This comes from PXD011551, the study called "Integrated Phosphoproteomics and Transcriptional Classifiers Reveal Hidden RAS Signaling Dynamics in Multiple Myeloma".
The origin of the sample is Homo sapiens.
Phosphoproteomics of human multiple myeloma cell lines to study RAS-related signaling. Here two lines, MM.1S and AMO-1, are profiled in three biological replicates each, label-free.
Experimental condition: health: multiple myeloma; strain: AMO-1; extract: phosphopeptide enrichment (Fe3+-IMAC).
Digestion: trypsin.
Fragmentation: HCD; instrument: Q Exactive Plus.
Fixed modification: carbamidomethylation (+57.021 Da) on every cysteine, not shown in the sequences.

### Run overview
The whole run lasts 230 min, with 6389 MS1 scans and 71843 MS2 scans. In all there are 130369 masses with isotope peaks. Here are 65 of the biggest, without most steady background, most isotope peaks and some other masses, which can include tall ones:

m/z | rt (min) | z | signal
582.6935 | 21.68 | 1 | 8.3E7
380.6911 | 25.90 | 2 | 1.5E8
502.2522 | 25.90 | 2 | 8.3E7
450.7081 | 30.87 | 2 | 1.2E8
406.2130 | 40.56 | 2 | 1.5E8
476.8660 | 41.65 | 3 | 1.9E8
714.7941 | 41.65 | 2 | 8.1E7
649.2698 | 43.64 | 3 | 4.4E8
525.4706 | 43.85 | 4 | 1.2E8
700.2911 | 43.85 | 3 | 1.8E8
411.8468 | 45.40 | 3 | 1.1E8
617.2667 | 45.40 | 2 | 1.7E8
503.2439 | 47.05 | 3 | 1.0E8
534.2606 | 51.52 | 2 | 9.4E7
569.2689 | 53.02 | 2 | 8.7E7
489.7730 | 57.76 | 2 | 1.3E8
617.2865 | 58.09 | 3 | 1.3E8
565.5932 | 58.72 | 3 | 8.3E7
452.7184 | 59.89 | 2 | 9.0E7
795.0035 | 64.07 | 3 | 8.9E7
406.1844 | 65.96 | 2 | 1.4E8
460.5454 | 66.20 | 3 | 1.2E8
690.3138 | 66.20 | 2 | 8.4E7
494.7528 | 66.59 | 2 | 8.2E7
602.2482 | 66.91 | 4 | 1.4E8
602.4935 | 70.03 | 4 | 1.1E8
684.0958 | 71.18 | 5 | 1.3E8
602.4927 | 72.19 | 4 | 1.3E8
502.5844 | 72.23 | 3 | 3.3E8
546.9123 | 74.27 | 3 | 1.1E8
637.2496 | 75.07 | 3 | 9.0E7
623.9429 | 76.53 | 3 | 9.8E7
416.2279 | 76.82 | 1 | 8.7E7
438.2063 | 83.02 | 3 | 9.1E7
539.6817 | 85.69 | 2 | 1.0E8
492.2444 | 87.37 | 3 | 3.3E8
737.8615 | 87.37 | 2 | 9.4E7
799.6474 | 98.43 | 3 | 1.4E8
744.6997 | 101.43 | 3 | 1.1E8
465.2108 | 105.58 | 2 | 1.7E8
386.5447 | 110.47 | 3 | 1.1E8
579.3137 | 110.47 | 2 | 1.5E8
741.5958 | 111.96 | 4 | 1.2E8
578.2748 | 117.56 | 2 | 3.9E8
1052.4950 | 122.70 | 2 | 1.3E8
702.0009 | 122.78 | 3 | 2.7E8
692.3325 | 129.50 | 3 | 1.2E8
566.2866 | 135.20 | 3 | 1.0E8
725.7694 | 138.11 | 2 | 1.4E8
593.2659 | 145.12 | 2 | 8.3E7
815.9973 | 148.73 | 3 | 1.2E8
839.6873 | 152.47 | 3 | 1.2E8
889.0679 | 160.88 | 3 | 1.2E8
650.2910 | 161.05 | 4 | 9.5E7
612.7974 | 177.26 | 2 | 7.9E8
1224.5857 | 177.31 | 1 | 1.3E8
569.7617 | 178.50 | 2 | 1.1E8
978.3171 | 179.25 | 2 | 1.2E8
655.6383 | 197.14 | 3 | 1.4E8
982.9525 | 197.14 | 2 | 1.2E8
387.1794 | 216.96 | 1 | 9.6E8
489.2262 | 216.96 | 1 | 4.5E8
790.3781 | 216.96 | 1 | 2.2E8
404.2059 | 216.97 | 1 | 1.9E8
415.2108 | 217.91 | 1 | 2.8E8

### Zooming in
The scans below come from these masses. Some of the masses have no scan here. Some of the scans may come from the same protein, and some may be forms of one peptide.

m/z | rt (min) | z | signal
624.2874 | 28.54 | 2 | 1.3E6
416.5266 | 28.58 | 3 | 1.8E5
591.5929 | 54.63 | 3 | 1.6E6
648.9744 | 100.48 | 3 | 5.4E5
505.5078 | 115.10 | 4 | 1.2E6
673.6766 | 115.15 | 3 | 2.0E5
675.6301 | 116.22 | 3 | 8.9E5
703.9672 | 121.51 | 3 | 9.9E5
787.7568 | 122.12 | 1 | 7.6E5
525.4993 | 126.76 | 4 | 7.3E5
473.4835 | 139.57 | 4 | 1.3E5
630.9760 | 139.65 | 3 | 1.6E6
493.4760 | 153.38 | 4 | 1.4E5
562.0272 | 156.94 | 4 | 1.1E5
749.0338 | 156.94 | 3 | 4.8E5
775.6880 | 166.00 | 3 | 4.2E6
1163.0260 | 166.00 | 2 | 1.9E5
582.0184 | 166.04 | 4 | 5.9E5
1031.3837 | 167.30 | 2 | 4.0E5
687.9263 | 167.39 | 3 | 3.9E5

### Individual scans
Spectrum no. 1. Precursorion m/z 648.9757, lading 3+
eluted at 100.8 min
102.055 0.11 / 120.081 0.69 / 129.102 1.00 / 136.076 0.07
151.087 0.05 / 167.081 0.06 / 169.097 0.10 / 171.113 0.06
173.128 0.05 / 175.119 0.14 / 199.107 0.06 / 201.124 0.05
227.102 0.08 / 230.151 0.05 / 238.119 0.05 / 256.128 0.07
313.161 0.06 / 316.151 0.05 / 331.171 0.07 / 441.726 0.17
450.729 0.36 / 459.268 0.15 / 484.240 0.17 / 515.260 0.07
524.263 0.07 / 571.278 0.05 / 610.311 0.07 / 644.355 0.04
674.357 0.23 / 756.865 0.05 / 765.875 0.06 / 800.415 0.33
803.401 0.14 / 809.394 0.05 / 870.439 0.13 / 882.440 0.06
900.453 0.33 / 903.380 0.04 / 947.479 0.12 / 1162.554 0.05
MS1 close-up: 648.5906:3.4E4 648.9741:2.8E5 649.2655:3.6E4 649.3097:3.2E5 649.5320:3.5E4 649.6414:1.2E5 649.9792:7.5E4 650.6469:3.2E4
Labelled peaks: {"175.119": "y1", "230.151": "b2", "800.415": "b8", "947.479": "b9", "331.171": "y3-H3PO4", "459.268": "y4-H3PO4", "674.357": "y6-H3PO4", "803.401": "y7-H3PO4", "900.453": "y8-H3PO4", "450.729": "y8-H3PO4^2+", "524.263": "y9-H3PO4^2+", "1162.554": "y10-H3PO4", "765.875": "y14-H3PO4^2+", "809.394": "y15-H3PO4^2+", "199.107": "b4-NH3^2+", "169.097": "internal PA", "173.128": "internal SL-CO", "201.124": "internal SL", "227.102": "internal PE", "238.119": "internal SPA-H2O", "256.128": "internal SPA", "316.151": "internal SLD", "484.240": "internal PASLD", "102.055": "Imm-E", "120.081": "Imm-F"}
Likeliest peptide: KTSPASLDFPESQKSS(+79.97)R (prob. 60%); else KTSPASLDFPESQKS(+79.97)SR (prob. 40%)
Source protein: Chromosome alignment-maintaining phosphoprotein 1 (CHAMP1, Q96JM3)

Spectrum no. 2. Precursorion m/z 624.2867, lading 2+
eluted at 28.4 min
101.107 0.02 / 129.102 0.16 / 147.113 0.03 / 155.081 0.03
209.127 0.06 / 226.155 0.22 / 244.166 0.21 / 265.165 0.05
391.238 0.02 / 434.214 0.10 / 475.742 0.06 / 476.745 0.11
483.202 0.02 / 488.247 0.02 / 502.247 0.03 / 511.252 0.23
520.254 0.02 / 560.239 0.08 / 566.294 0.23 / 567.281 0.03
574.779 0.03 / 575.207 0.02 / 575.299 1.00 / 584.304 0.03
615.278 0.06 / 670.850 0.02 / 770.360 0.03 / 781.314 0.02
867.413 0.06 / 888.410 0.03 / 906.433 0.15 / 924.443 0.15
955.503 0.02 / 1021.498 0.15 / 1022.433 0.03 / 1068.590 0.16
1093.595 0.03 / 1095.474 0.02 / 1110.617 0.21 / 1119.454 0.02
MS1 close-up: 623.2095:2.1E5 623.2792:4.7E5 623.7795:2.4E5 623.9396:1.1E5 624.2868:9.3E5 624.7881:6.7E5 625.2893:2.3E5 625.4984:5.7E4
Labelled peaks: {"147.113": "y1", "244.166": "y2", "781.314": "y7", "483.202": "y9^2+", "560.239": "y11^2+", "226.155": "b2", "129.102": "y1-H2O", "770.360": "y8-H3PO4", "867.413": "y9-H3PO4", "434.214": "y9-H3PO4^2+", "924.443": "y10-H3PO4", "1021.498": "y11-H3PO4", "511.252": "y11-H3PO4^2+", "209.127": "b2-NH3", "265.165": "b3-H2O", "906.433": "b10-H3PO4", "502.247": "b11-H3PO4^2+", "101.107": "a1", "575.299": "prec-H3PO4^2+", "615.278": "prec-H2O^2+", "155.081": "internal PG"}
Likeliest peptide: KPGPSGPSES(+79.97)PK (prob. 85%); else KPGPSGPS(+79.97)ESPK (prob. 10%)
Source protein: Chromosome alignment-maintaining phosphoprotein 1 (CHAMP1, Q96JM3)

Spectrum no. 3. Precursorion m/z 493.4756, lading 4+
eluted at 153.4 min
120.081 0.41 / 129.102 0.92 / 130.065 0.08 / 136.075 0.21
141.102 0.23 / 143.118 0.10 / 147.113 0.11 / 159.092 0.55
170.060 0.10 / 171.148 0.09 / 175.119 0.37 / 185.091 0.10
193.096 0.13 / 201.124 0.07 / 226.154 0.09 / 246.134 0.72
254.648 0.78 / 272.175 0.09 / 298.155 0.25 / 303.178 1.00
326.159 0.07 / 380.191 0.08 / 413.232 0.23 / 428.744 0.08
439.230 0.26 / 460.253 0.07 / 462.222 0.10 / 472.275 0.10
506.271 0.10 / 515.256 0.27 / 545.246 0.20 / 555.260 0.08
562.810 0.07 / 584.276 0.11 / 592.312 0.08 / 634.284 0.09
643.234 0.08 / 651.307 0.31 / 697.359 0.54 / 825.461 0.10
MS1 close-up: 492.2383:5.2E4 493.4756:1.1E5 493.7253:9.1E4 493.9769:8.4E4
Labelled peaks: {"175.119": "y1", "303.178": "y2", "515.256": "y4", "462.222": "y7^2+", "555.260": "y8^2+", "226.154": "b2", "584.276": "y5-H3PO4", "697.359": "y6-H3PO4", "825.461": "y7-H3PO4", "413.232": "y7-H3PO4^2+", "506.271": "y8-H3PO4^2+", "562.810": "y9-H3PO4^2+", "439.230": "b5-H3PO4", "651.307": "b7-H3PO4", "326.159": "b7-H3PO4^2+", "185.091": "internal PS", "159.092": "Imm-W"}
Likeliest peptide: KPSGS(+79.97)PDLWKLS(+79.97)PDQR (prob. 75%); else KPS(+79.97)GSPDLWKLS(+79.97)PDQR (prob. 20%)
Source protein: Chromosome alignment-maintaining phosphoprotein 1 (CHAMP1, Q96JM3)

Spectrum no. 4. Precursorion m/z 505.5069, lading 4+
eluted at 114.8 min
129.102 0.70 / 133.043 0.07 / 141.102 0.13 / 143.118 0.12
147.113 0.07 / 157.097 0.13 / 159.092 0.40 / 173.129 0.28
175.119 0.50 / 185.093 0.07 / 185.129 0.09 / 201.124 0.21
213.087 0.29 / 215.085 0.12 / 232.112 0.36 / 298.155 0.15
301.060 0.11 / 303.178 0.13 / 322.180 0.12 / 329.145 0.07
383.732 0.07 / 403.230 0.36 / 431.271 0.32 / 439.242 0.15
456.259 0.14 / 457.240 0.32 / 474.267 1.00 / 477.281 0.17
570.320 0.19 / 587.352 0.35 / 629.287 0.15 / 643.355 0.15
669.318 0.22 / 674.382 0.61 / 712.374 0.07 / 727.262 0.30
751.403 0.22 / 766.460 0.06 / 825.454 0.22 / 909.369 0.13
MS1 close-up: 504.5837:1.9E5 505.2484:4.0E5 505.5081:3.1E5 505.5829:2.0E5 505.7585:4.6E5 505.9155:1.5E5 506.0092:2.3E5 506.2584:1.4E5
Labelled peaks: {"147.113": "y1", "431.271": "y3", "643.355": "y5", "322.180": "y5^2+", "157.097": "b3^2+", "457.240": "b5", "669.318": "b7", "129.102": "y1-H2O", "712.374": "y6-H3PO4", "825.454": "y7-H3PO4", "477.281": "y8-H3PO4^2+", "570.320": "y9-H3PO4^2+", "329.145": "internal PSGS", "159.092": "Imm-W"}
Likeliest peptide: KPSGSPDLWKLS(+79.97)PDQRK (prob. 99%)
Source protein: Chromosome alignment-maintaining phosphoprotein 1 (CHAMP1, Q96JM3)

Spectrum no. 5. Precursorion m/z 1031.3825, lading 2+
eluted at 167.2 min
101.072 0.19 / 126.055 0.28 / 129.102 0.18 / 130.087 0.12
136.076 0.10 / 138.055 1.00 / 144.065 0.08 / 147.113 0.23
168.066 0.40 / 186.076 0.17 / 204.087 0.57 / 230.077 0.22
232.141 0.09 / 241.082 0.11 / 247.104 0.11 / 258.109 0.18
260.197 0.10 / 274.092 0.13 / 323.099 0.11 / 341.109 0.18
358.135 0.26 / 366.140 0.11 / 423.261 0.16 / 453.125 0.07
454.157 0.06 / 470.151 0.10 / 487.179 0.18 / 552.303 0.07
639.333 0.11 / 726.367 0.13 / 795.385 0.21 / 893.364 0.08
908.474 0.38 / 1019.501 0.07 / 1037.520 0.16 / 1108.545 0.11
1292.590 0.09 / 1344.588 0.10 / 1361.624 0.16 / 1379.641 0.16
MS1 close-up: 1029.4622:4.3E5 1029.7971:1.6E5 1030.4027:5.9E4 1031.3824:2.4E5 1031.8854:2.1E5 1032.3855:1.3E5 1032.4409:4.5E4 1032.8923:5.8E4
Labelled peaks: {"147.113": "y1", "260.197": "y2", "423.261": "y3", "552.303": "y4", "639.333": "y5", "726.367": "y6", "893.364": "y7", "230.077": "b2", "358.135": "b3", "487.179": "b4", "129.102": "y1-H2O", "130.087": "y1-NH3", "795.385": "y7-H3PO4", "908.474": "y8-H3PO4", "1037.520": "y9-H3PO4", "1108.545": "y10-H3PO4", "341.109": "b3-NH3", "470.151": "b4-NH3", "101.072": "Imm-Q", "136.076": "Imm-Y"}
Likeliest peptide: DNQES(+79.97)SDAELS(+79.97)SSEYIK (prob. 50%); else DNQESS(+79.97)DAELS(+79.97)SSEYIK (prob. 45%)
Source protein: Chromosome alignment-maintaining phosphoprotein 1 (CHAMP1, Q96JM3)

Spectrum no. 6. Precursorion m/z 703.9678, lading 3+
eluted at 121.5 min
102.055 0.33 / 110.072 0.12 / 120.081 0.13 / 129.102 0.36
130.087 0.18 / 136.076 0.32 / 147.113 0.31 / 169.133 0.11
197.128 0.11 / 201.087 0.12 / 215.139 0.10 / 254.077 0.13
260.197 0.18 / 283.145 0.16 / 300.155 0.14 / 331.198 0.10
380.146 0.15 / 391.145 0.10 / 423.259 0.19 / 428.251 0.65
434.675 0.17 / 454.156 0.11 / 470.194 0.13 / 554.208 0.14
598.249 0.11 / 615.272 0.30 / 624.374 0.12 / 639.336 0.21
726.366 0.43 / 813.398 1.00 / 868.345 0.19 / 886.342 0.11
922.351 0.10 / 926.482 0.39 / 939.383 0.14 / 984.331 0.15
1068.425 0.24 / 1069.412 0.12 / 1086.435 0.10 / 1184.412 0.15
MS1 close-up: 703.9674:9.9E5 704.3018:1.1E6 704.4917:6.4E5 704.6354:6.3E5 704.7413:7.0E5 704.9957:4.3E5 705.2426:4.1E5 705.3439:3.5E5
Labelled peaks: {"147.113": "y1", "260.197": "y2", "423.259": "y3", "639.336": "y5", "726.366": "y6", "813.398": "y7", "926.482": "y8", "615.272": "b5", "984.331": "b8", "1184.412": "b10", "129.102": "y1-H2O", "130.087": "y1-NH3", "868.345": "y15-NH3^2+", "598.249": "b5-NH3", "1086.435": "b10-H3PO4", "201.087": "internal AE", "380.146": "internal SEY", "391.145": "internal SSSE", "102.055": "Imm-E", "136.076": "Imm-Y"}
Likeliest peptide: KDNQES(+79.97)SDAELSSSEYIK (prob. 75%); else KDNQESS(+79.97)DAELSSSEYIK (prob. 25%)
Source protein: Chromosome alignment-maintaining phosphoprotein 1 (CHAMP1, Q96JM3)

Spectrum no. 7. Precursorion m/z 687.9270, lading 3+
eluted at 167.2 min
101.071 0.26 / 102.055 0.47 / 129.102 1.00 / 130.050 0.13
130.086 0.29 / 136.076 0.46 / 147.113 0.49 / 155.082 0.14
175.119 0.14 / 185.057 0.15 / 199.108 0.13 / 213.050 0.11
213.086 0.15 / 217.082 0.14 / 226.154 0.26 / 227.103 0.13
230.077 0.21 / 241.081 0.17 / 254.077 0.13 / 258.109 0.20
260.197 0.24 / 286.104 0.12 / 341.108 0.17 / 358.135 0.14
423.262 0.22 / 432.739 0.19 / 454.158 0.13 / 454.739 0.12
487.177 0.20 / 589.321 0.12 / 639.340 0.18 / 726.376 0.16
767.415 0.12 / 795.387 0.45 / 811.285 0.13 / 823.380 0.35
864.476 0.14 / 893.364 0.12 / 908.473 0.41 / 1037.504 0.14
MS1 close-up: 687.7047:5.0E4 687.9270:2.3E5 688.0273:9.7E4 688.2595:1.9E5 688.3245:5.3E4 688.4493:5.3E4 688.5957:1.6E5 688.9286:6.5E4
Labelled peaks: {"147.113": "y1", "260.197": "y2", "423.262": "y3", "639.340": "y5", "726.376": "y6", "893.364": "y7", "230.077": "b2", "358.135": "b3", "487.177": "b4", "129.102": "y1-H2O", "130.086": "y1-NH3", "795.387": "y7-H3PO4", "908.473": "y8-H3PO4", "454.739": "y8-H3PO4^2+", "1037.504": "y9-H3PO4", "213.050": "b2-NH3", "341.108": "b3-NH3", "217.082": "internal ES", "258.109": "internal QE", "101.071": "Imm-Q", "102.055": "Imm-E", "136.076": "Imm-Y"}
Likeliest peptide: DNQESS(+79.97)DAELS(+79.97)SSEYIK (prob. 55%); else DNQES(+79.97)SDAELS(+79.97)SSEYIK (prob. 35%)
Source protein: Chromosome alignment-maintaining phosphoprotein 1 (CHAMP1, Q96JM3)

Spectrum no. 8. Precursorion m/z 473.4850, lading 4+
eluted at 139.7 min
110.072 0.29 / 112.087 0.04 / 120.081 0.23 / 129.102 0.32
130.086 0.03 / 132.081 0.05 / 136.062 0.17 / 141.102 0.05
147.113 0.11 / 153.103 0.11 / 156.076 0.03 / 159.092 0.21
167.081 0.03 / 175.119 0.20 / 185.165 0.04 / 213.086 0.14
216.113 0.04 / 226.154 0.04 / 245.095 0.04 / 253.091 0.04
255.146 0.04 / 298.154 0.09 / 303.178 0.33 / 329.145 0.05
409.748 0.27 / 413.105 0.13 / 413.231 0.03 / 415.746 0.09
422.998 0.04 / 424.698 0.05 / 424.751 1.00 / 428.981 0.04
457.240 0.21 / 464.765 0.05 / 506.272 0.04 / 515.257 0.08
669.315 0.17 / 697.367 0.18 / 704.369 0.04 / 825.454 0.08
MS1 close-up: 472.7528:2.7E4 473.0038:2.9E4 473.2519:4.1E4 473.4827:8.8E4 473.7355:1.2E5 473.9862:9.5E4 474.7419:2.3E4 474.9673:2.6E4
Compared with scan 4, the neutral mass is about 128.09 Da lighter. Recurring here: scan 4's b5 and b7. Shifted by that mass: that scan's y3 to 303.178 (y2 here), y5 to 515.257 (y4 here).
Labelled peaks: {"175.119": "y1", "303.178": "y2", "515.257": "y4", "226.154": "b2", "457.240": "b5", "669.315": "b7", "697.367": "y6-H3PO4", "825.454": "y7-H3PO4", "413.231": "y7-H3PO4^2+", "506.272": "y8-H3PO4^2+", "329.145": "internal PSGS", "112.087": "Imm-R-NH3", "159.092": "Imm-W"}
Likeliest peptide: KPSGSPDLWKLS(+79.97)PDQR (prob. 99%)
Source protein: Chromosome alignment-maintaining phosphoprotein 1 (CHAMP1, Q96JM3)

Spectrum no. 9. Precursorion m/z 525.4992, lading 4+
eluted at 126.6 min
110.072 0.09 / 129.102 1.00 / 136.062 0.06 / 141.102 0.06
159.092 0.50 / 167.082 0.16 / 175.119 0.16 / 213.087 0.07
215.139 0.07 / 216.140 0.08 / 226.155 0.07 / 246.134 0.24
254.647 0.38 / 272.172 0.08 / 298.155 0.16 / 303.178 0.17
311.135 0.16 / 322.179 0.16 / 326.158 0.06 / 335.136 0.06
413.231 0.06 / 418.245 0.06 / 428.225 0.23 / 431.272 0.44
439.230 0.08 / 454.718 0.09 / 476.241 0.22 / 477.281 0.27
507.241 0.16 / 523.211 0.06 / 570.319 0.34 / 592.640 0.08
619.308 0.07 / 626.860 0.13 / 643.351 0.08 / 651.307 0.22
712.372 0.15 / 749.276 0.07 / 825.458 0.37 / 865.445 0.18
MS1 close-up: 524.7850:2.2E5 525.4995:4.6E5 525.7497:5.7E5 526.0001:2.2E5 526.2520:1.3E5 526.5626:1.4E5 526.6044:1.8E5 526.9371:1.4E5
Against scan 4, this peptide measures about 79.97 Da heavier. Shared peaks include scan 4's y3, y5 and y5^2+.
Labelled peaks: {"431.272": "y3", "216.140": "y3^2+", "643.351": "y5", "322.179": "y5^2+", "619.308": "y9^2+", "226.155": "b2", "129.102": "y1-H2O", "712.372": "y6-H3PO4", "825.458": "y7-H3PO4", "413.231": "y7-H3PO4^2+", "477.281": "y8-H3PO4^2+", "570.319": "y9-H3PO4^2+", "626.860": "y10-H3PO4^2+", "439.230": "b5-H3PO4", "651.307": "b7-H3PO4", "326.158": "b7-H3PO4^2+", "213.087": "internal PD", "159.092": "Imm-W"}
Likeliest peptide: KPSGS(+79.97)PDLWKLS(+79.97)PDQRK (prob. 75%); else KPS(+79.97)GSPDLWKLS(+79.97)PDQRK (prob. 20%)
Source protein: Chromosome alignment-maintaining phosphoprotein 1 (CHAMP1, Q96JM3)

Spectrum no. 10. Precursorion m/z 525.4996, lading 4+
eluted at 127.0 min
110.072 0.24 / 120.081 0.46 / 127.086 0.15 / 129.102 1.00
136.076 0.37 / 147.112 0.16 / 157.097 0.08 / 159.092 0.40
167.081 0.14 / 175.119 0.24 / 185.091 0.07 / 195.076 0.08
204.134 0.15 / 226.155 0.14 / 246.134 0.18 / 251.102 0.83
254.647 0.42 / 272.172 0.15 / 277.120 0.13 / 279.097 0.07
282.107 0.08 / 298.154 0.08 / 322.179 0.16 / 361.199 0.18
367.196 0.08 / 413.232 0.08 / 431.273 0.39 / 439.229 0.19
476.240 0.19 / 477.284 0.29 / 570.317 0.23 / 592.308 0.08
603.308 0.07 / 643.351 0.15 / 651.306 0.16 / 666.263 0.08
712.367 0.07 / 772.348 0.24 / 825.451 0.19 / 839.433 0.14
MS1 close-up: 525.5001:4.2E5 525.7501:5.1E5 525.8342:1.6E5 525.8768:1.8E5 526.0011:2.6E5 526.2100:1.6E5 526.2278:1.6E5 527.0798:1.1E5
Against scan 4, this peptide measures about 79.97 Da heavier. Shared peaks include that scan's b3^2+, y1, y3, y5 and y5^2+.
Labelled peaks: {"147.112": "y1", "431.273": "y3", "643.351": "y5", "322.179": "y5^2+", "226.155": "b2", "157.097": "b3^2+", "129.102": "y1-H2O", "712.367": "y6-H3PO4", "825.451": "y7-H3PO4", "413.232": "y7-H3PO4^2+", "477.284": "y8-H3PO4^2+", "570.317": "y9-H3PO4^2+", "439.229": "b5-H3PO4", "651.306": "b7-H3PO4", "159.092": "Imm-W"}
Likeliest peptide: KPSGS(+79.97)PDLWKLS(+79.97)PDQRK (prob. 80%); else KPS(+79.97)GSPDLWKLS(+79.97)PDQRK (prob. 15%)
Source protein: Chromosome alignment-maintaining phosphoprotein 1 (CHAMP1, Q96JM3)

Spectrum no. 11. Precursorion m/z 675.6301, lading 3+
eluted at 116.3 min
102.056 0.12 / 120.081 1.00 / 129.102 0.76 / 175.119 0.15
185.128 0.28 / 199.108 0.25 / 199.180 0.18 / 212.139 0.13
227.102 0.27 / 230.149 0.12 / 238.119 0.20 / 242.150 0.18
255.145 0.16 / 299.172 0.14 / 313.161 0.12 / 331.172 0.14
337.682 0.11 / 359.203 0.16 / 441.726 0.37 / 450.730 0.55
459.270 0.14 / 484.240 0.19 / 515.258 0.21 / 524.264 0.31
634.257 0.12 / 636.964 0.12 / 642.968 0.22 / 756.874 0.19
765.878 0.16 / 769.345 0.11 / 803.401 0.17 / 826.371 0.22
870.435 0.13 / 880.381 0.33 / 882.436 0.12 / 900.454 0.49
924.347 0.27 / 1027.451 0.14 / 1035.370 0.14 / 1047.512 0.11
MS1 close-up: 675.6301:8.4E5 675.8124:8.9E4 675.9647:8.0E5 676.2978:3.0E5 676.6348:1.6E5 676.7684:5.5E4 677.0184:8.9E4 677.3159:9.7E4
Labelled peaks: {"175.119": "y1", "230.149": "b2", "880.381": "b8", "1027.451": "b9", "331.172": "y3-H3PO4", "459.270": "y4-H3PO4", "337.682": "y6-H3PO4^2+", "803.401": "y7-H3PO4", "900.454": "y8-H3PO4", "450.730": "y8-H3PO4^2+", "1047.512": "y9-H3PO4", "524.264": "y9-H3PO4^2+", "765.878": "y14-H3PO4^2+", "212.139": "b2-H2O", "299.172": "b3-H3PO4", "634.257": "b6-H2O", "642.968": "prec-H3PO4^3+", "199.108": "internal PE-CO", "227.102": "internal PE", "484.240": "internal PASLD", "102.056": "Imm-E", "120.081": "Imm-F"}
Likeliest peptide: KTS(+79.97)PASLDFPESQKSS(+79.97)R (prob. 60%); else KTS(+79.97)PASLDFPESQKS(+79.97)SR (prob. 35%)
Source protein: Chromosome alignment-maintaining phosphoprotein 1 (CHAMP1, Q96JM3)

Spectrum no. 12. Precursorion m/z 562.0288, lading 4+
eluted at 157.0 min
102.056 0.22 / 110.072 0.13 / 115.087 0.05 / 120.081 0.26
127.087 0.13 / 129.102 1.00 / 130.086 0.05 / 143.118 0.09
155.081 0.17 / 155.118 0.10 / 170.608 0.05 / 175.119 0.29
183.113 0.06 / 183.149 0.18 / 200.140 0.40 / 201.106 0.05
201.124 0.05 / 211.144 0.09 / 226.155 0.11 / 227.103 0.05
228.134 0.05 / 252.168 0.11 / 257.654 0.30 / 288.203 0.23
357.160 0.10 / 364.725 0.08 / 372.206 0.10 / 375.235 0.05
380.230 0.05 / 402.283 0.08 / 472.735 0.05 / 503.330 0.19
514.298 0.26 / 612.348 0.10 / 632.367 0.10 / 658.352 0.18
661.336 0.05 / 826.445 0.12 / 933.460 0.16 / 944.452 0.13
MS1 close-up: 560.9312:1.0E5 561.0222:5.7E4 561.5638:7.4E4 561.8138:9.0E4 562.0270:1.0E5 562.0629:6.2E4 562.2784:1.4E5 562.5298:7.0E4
Labelled peaks: {"175.119": "y1", "288.203": "y2", "514.298": "y4", "257.654": "y4^2+", "658.352": "y6", "826.445": "y8", "226.155": "b2", "380.230": "b4", "661.336": "b12-H3PO4^2+", "102.056": "Imm-E"}
Likeliest peptide: KPGPPLS(+79.97)PEIRS(+79.97)PAGSPELR (prob. 90%)
Source protein: Chromosome alignment-maintaining phosphoprotein 1 (CHAMP1, Q96JM3)

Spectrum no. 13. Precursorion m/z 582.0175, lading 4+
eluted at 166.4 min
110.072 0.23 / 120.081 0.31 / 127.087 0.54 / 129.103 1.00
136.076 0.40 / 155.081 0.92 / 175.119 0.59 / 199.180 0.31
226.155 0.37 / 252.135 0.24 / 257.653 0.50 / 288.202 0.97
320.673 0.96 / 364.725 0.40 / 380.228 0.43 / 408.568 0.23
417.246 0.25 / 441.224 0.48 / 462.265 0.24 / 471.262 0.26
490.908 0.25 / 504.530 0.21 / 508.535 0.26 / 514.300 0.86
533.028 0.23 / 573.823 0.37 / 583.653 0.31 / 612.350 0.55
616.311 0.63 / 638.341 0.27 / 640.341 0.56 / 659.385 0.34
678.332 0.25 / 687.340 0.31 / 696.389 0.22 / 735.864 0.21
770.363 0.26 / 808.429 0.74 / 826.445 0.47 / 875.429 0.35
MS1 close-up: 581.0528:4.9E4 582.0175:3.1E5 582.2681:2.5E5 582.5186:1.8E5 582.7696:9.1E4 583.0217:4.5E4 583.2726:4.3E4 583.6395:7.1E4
Compared with scan 12, this peptide measures about 79.95 Da heavier. Shared peaks include scan 12's b2, b4, y1, y2, y4 and y4^2+.
Labelled peaks: {"175.119": "y1", "288.202": "y2", "417.246": "y3", "514.300": "y4", "257.653": "y4^2+", "226.155": "b2", "380.228": "b4", "640.341": "y6-H3PO4", "320.673": "y6-H3PO4^2+", "808.429": "y8-H3PO4", "687.340": "y12-H3PO4^2+", "735.864": "y13-H3PO4^2+", "659.385": "b7-H3PO4", "127.087": "internal PG-CO", "155.081": "internal PG", "252.135": "internal PGP"}
Likeliest peptide: KPGPPLS(+79.97)PEIRS(+79.97)PAGS(+79.97)PELR (prob. 90%)
Source protein: Chromosome alignment-maintaining phosphoprotein 1 (CHAMP1, Q96JM3)

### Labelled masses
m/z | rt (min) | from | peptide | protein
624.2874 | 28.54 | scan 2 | KPGPSGPSES(+79.97)PK (site uncertain) | CHAMP1
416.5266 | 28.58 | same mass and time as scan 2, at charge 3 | KPGPSGPSES(+79.97)PK (site uncertain) | CHAMP1
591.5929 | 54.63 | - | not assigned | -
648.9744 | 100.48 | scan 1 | KTSPASLDFPESQKSS(+79.97)R (site uncertain) | CHAMP1
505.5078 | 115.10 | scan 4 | KPSGSPDLWKLS(+79.97)PDQRK | CHAMP1
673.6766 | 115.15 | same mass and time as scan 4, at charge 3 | KPSGSPDLWKLS(+79.97)PDQRK | CHAMP1
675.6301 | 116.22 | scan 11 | KTS(+79.97)PASLDFPESQKSS(+79.97)R (site uncertain) | CHAMP1
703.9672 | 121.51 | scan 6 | KDNQES(+79.97)SDAELSSSEYIK (site uncertain) | CHAMP1
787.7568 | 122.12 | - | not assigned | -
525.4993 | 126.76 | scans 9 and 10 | KPSGS(+79.97)PDLWKLS(+79.97)PDQRK (site uncertain) | CHAMP1
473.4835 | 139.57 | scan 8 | KPSGSPDLWKLS(+79.97)PDQR | CHAMP1
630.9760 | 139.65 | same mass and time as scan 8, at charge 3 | KPSGSPDLWKLS(+79.97)PDQR | CHAMP1
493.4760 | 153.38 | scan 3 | KPSGS(+79.97)PDLWKLS(+79.97)PDQR (site uncertain) | CHAMP1
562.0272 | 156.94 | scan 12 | KPGPPLS(+79.97)PEIRS(+79.97)PAGSPELR | CHAMP1
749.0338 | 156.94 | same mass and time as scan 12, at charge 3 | KPGPPLS(+79.97)PEIRS(+79.97)PAGSPELR | CHAMP1
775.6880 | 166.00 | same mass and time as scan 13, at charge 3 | KPGPPLS(+79.97)PEIRS(+79.97)PAGS(+79.97)PELR | CHAMP1
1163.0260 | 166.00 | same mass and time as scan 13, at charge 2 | KPGPPLS(+79.97)PEIRS(+79.97)PAGS(+79.97)PELR | CHAMP1
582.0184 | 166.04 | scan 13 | KPGPPLS(+79.97)PEIRS(+79.97)PAGS(+79.97)PELR | CHAMP1
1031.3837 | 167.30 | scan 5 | DNQES(+79.97)SDAELS(+79.97)SSEYIK (site uncertain) | CHAMP1
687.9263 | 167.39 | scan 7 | DNQESS(+79.97)DAELS(+79.97)SSEYIK (site uncertain) | CHAMP1

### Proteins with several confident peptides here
- Scans 1, 2, 3, 4, 5, 6, 7, 8, 9, 10, 11, 12 and 13: 7 peptides of Chromosome alignment-maintaining phosphoprotein 1 (CHAMP1, Q96JM3). These scans cover residues 421-473, 498-509 and 621-638 of its 812 residues.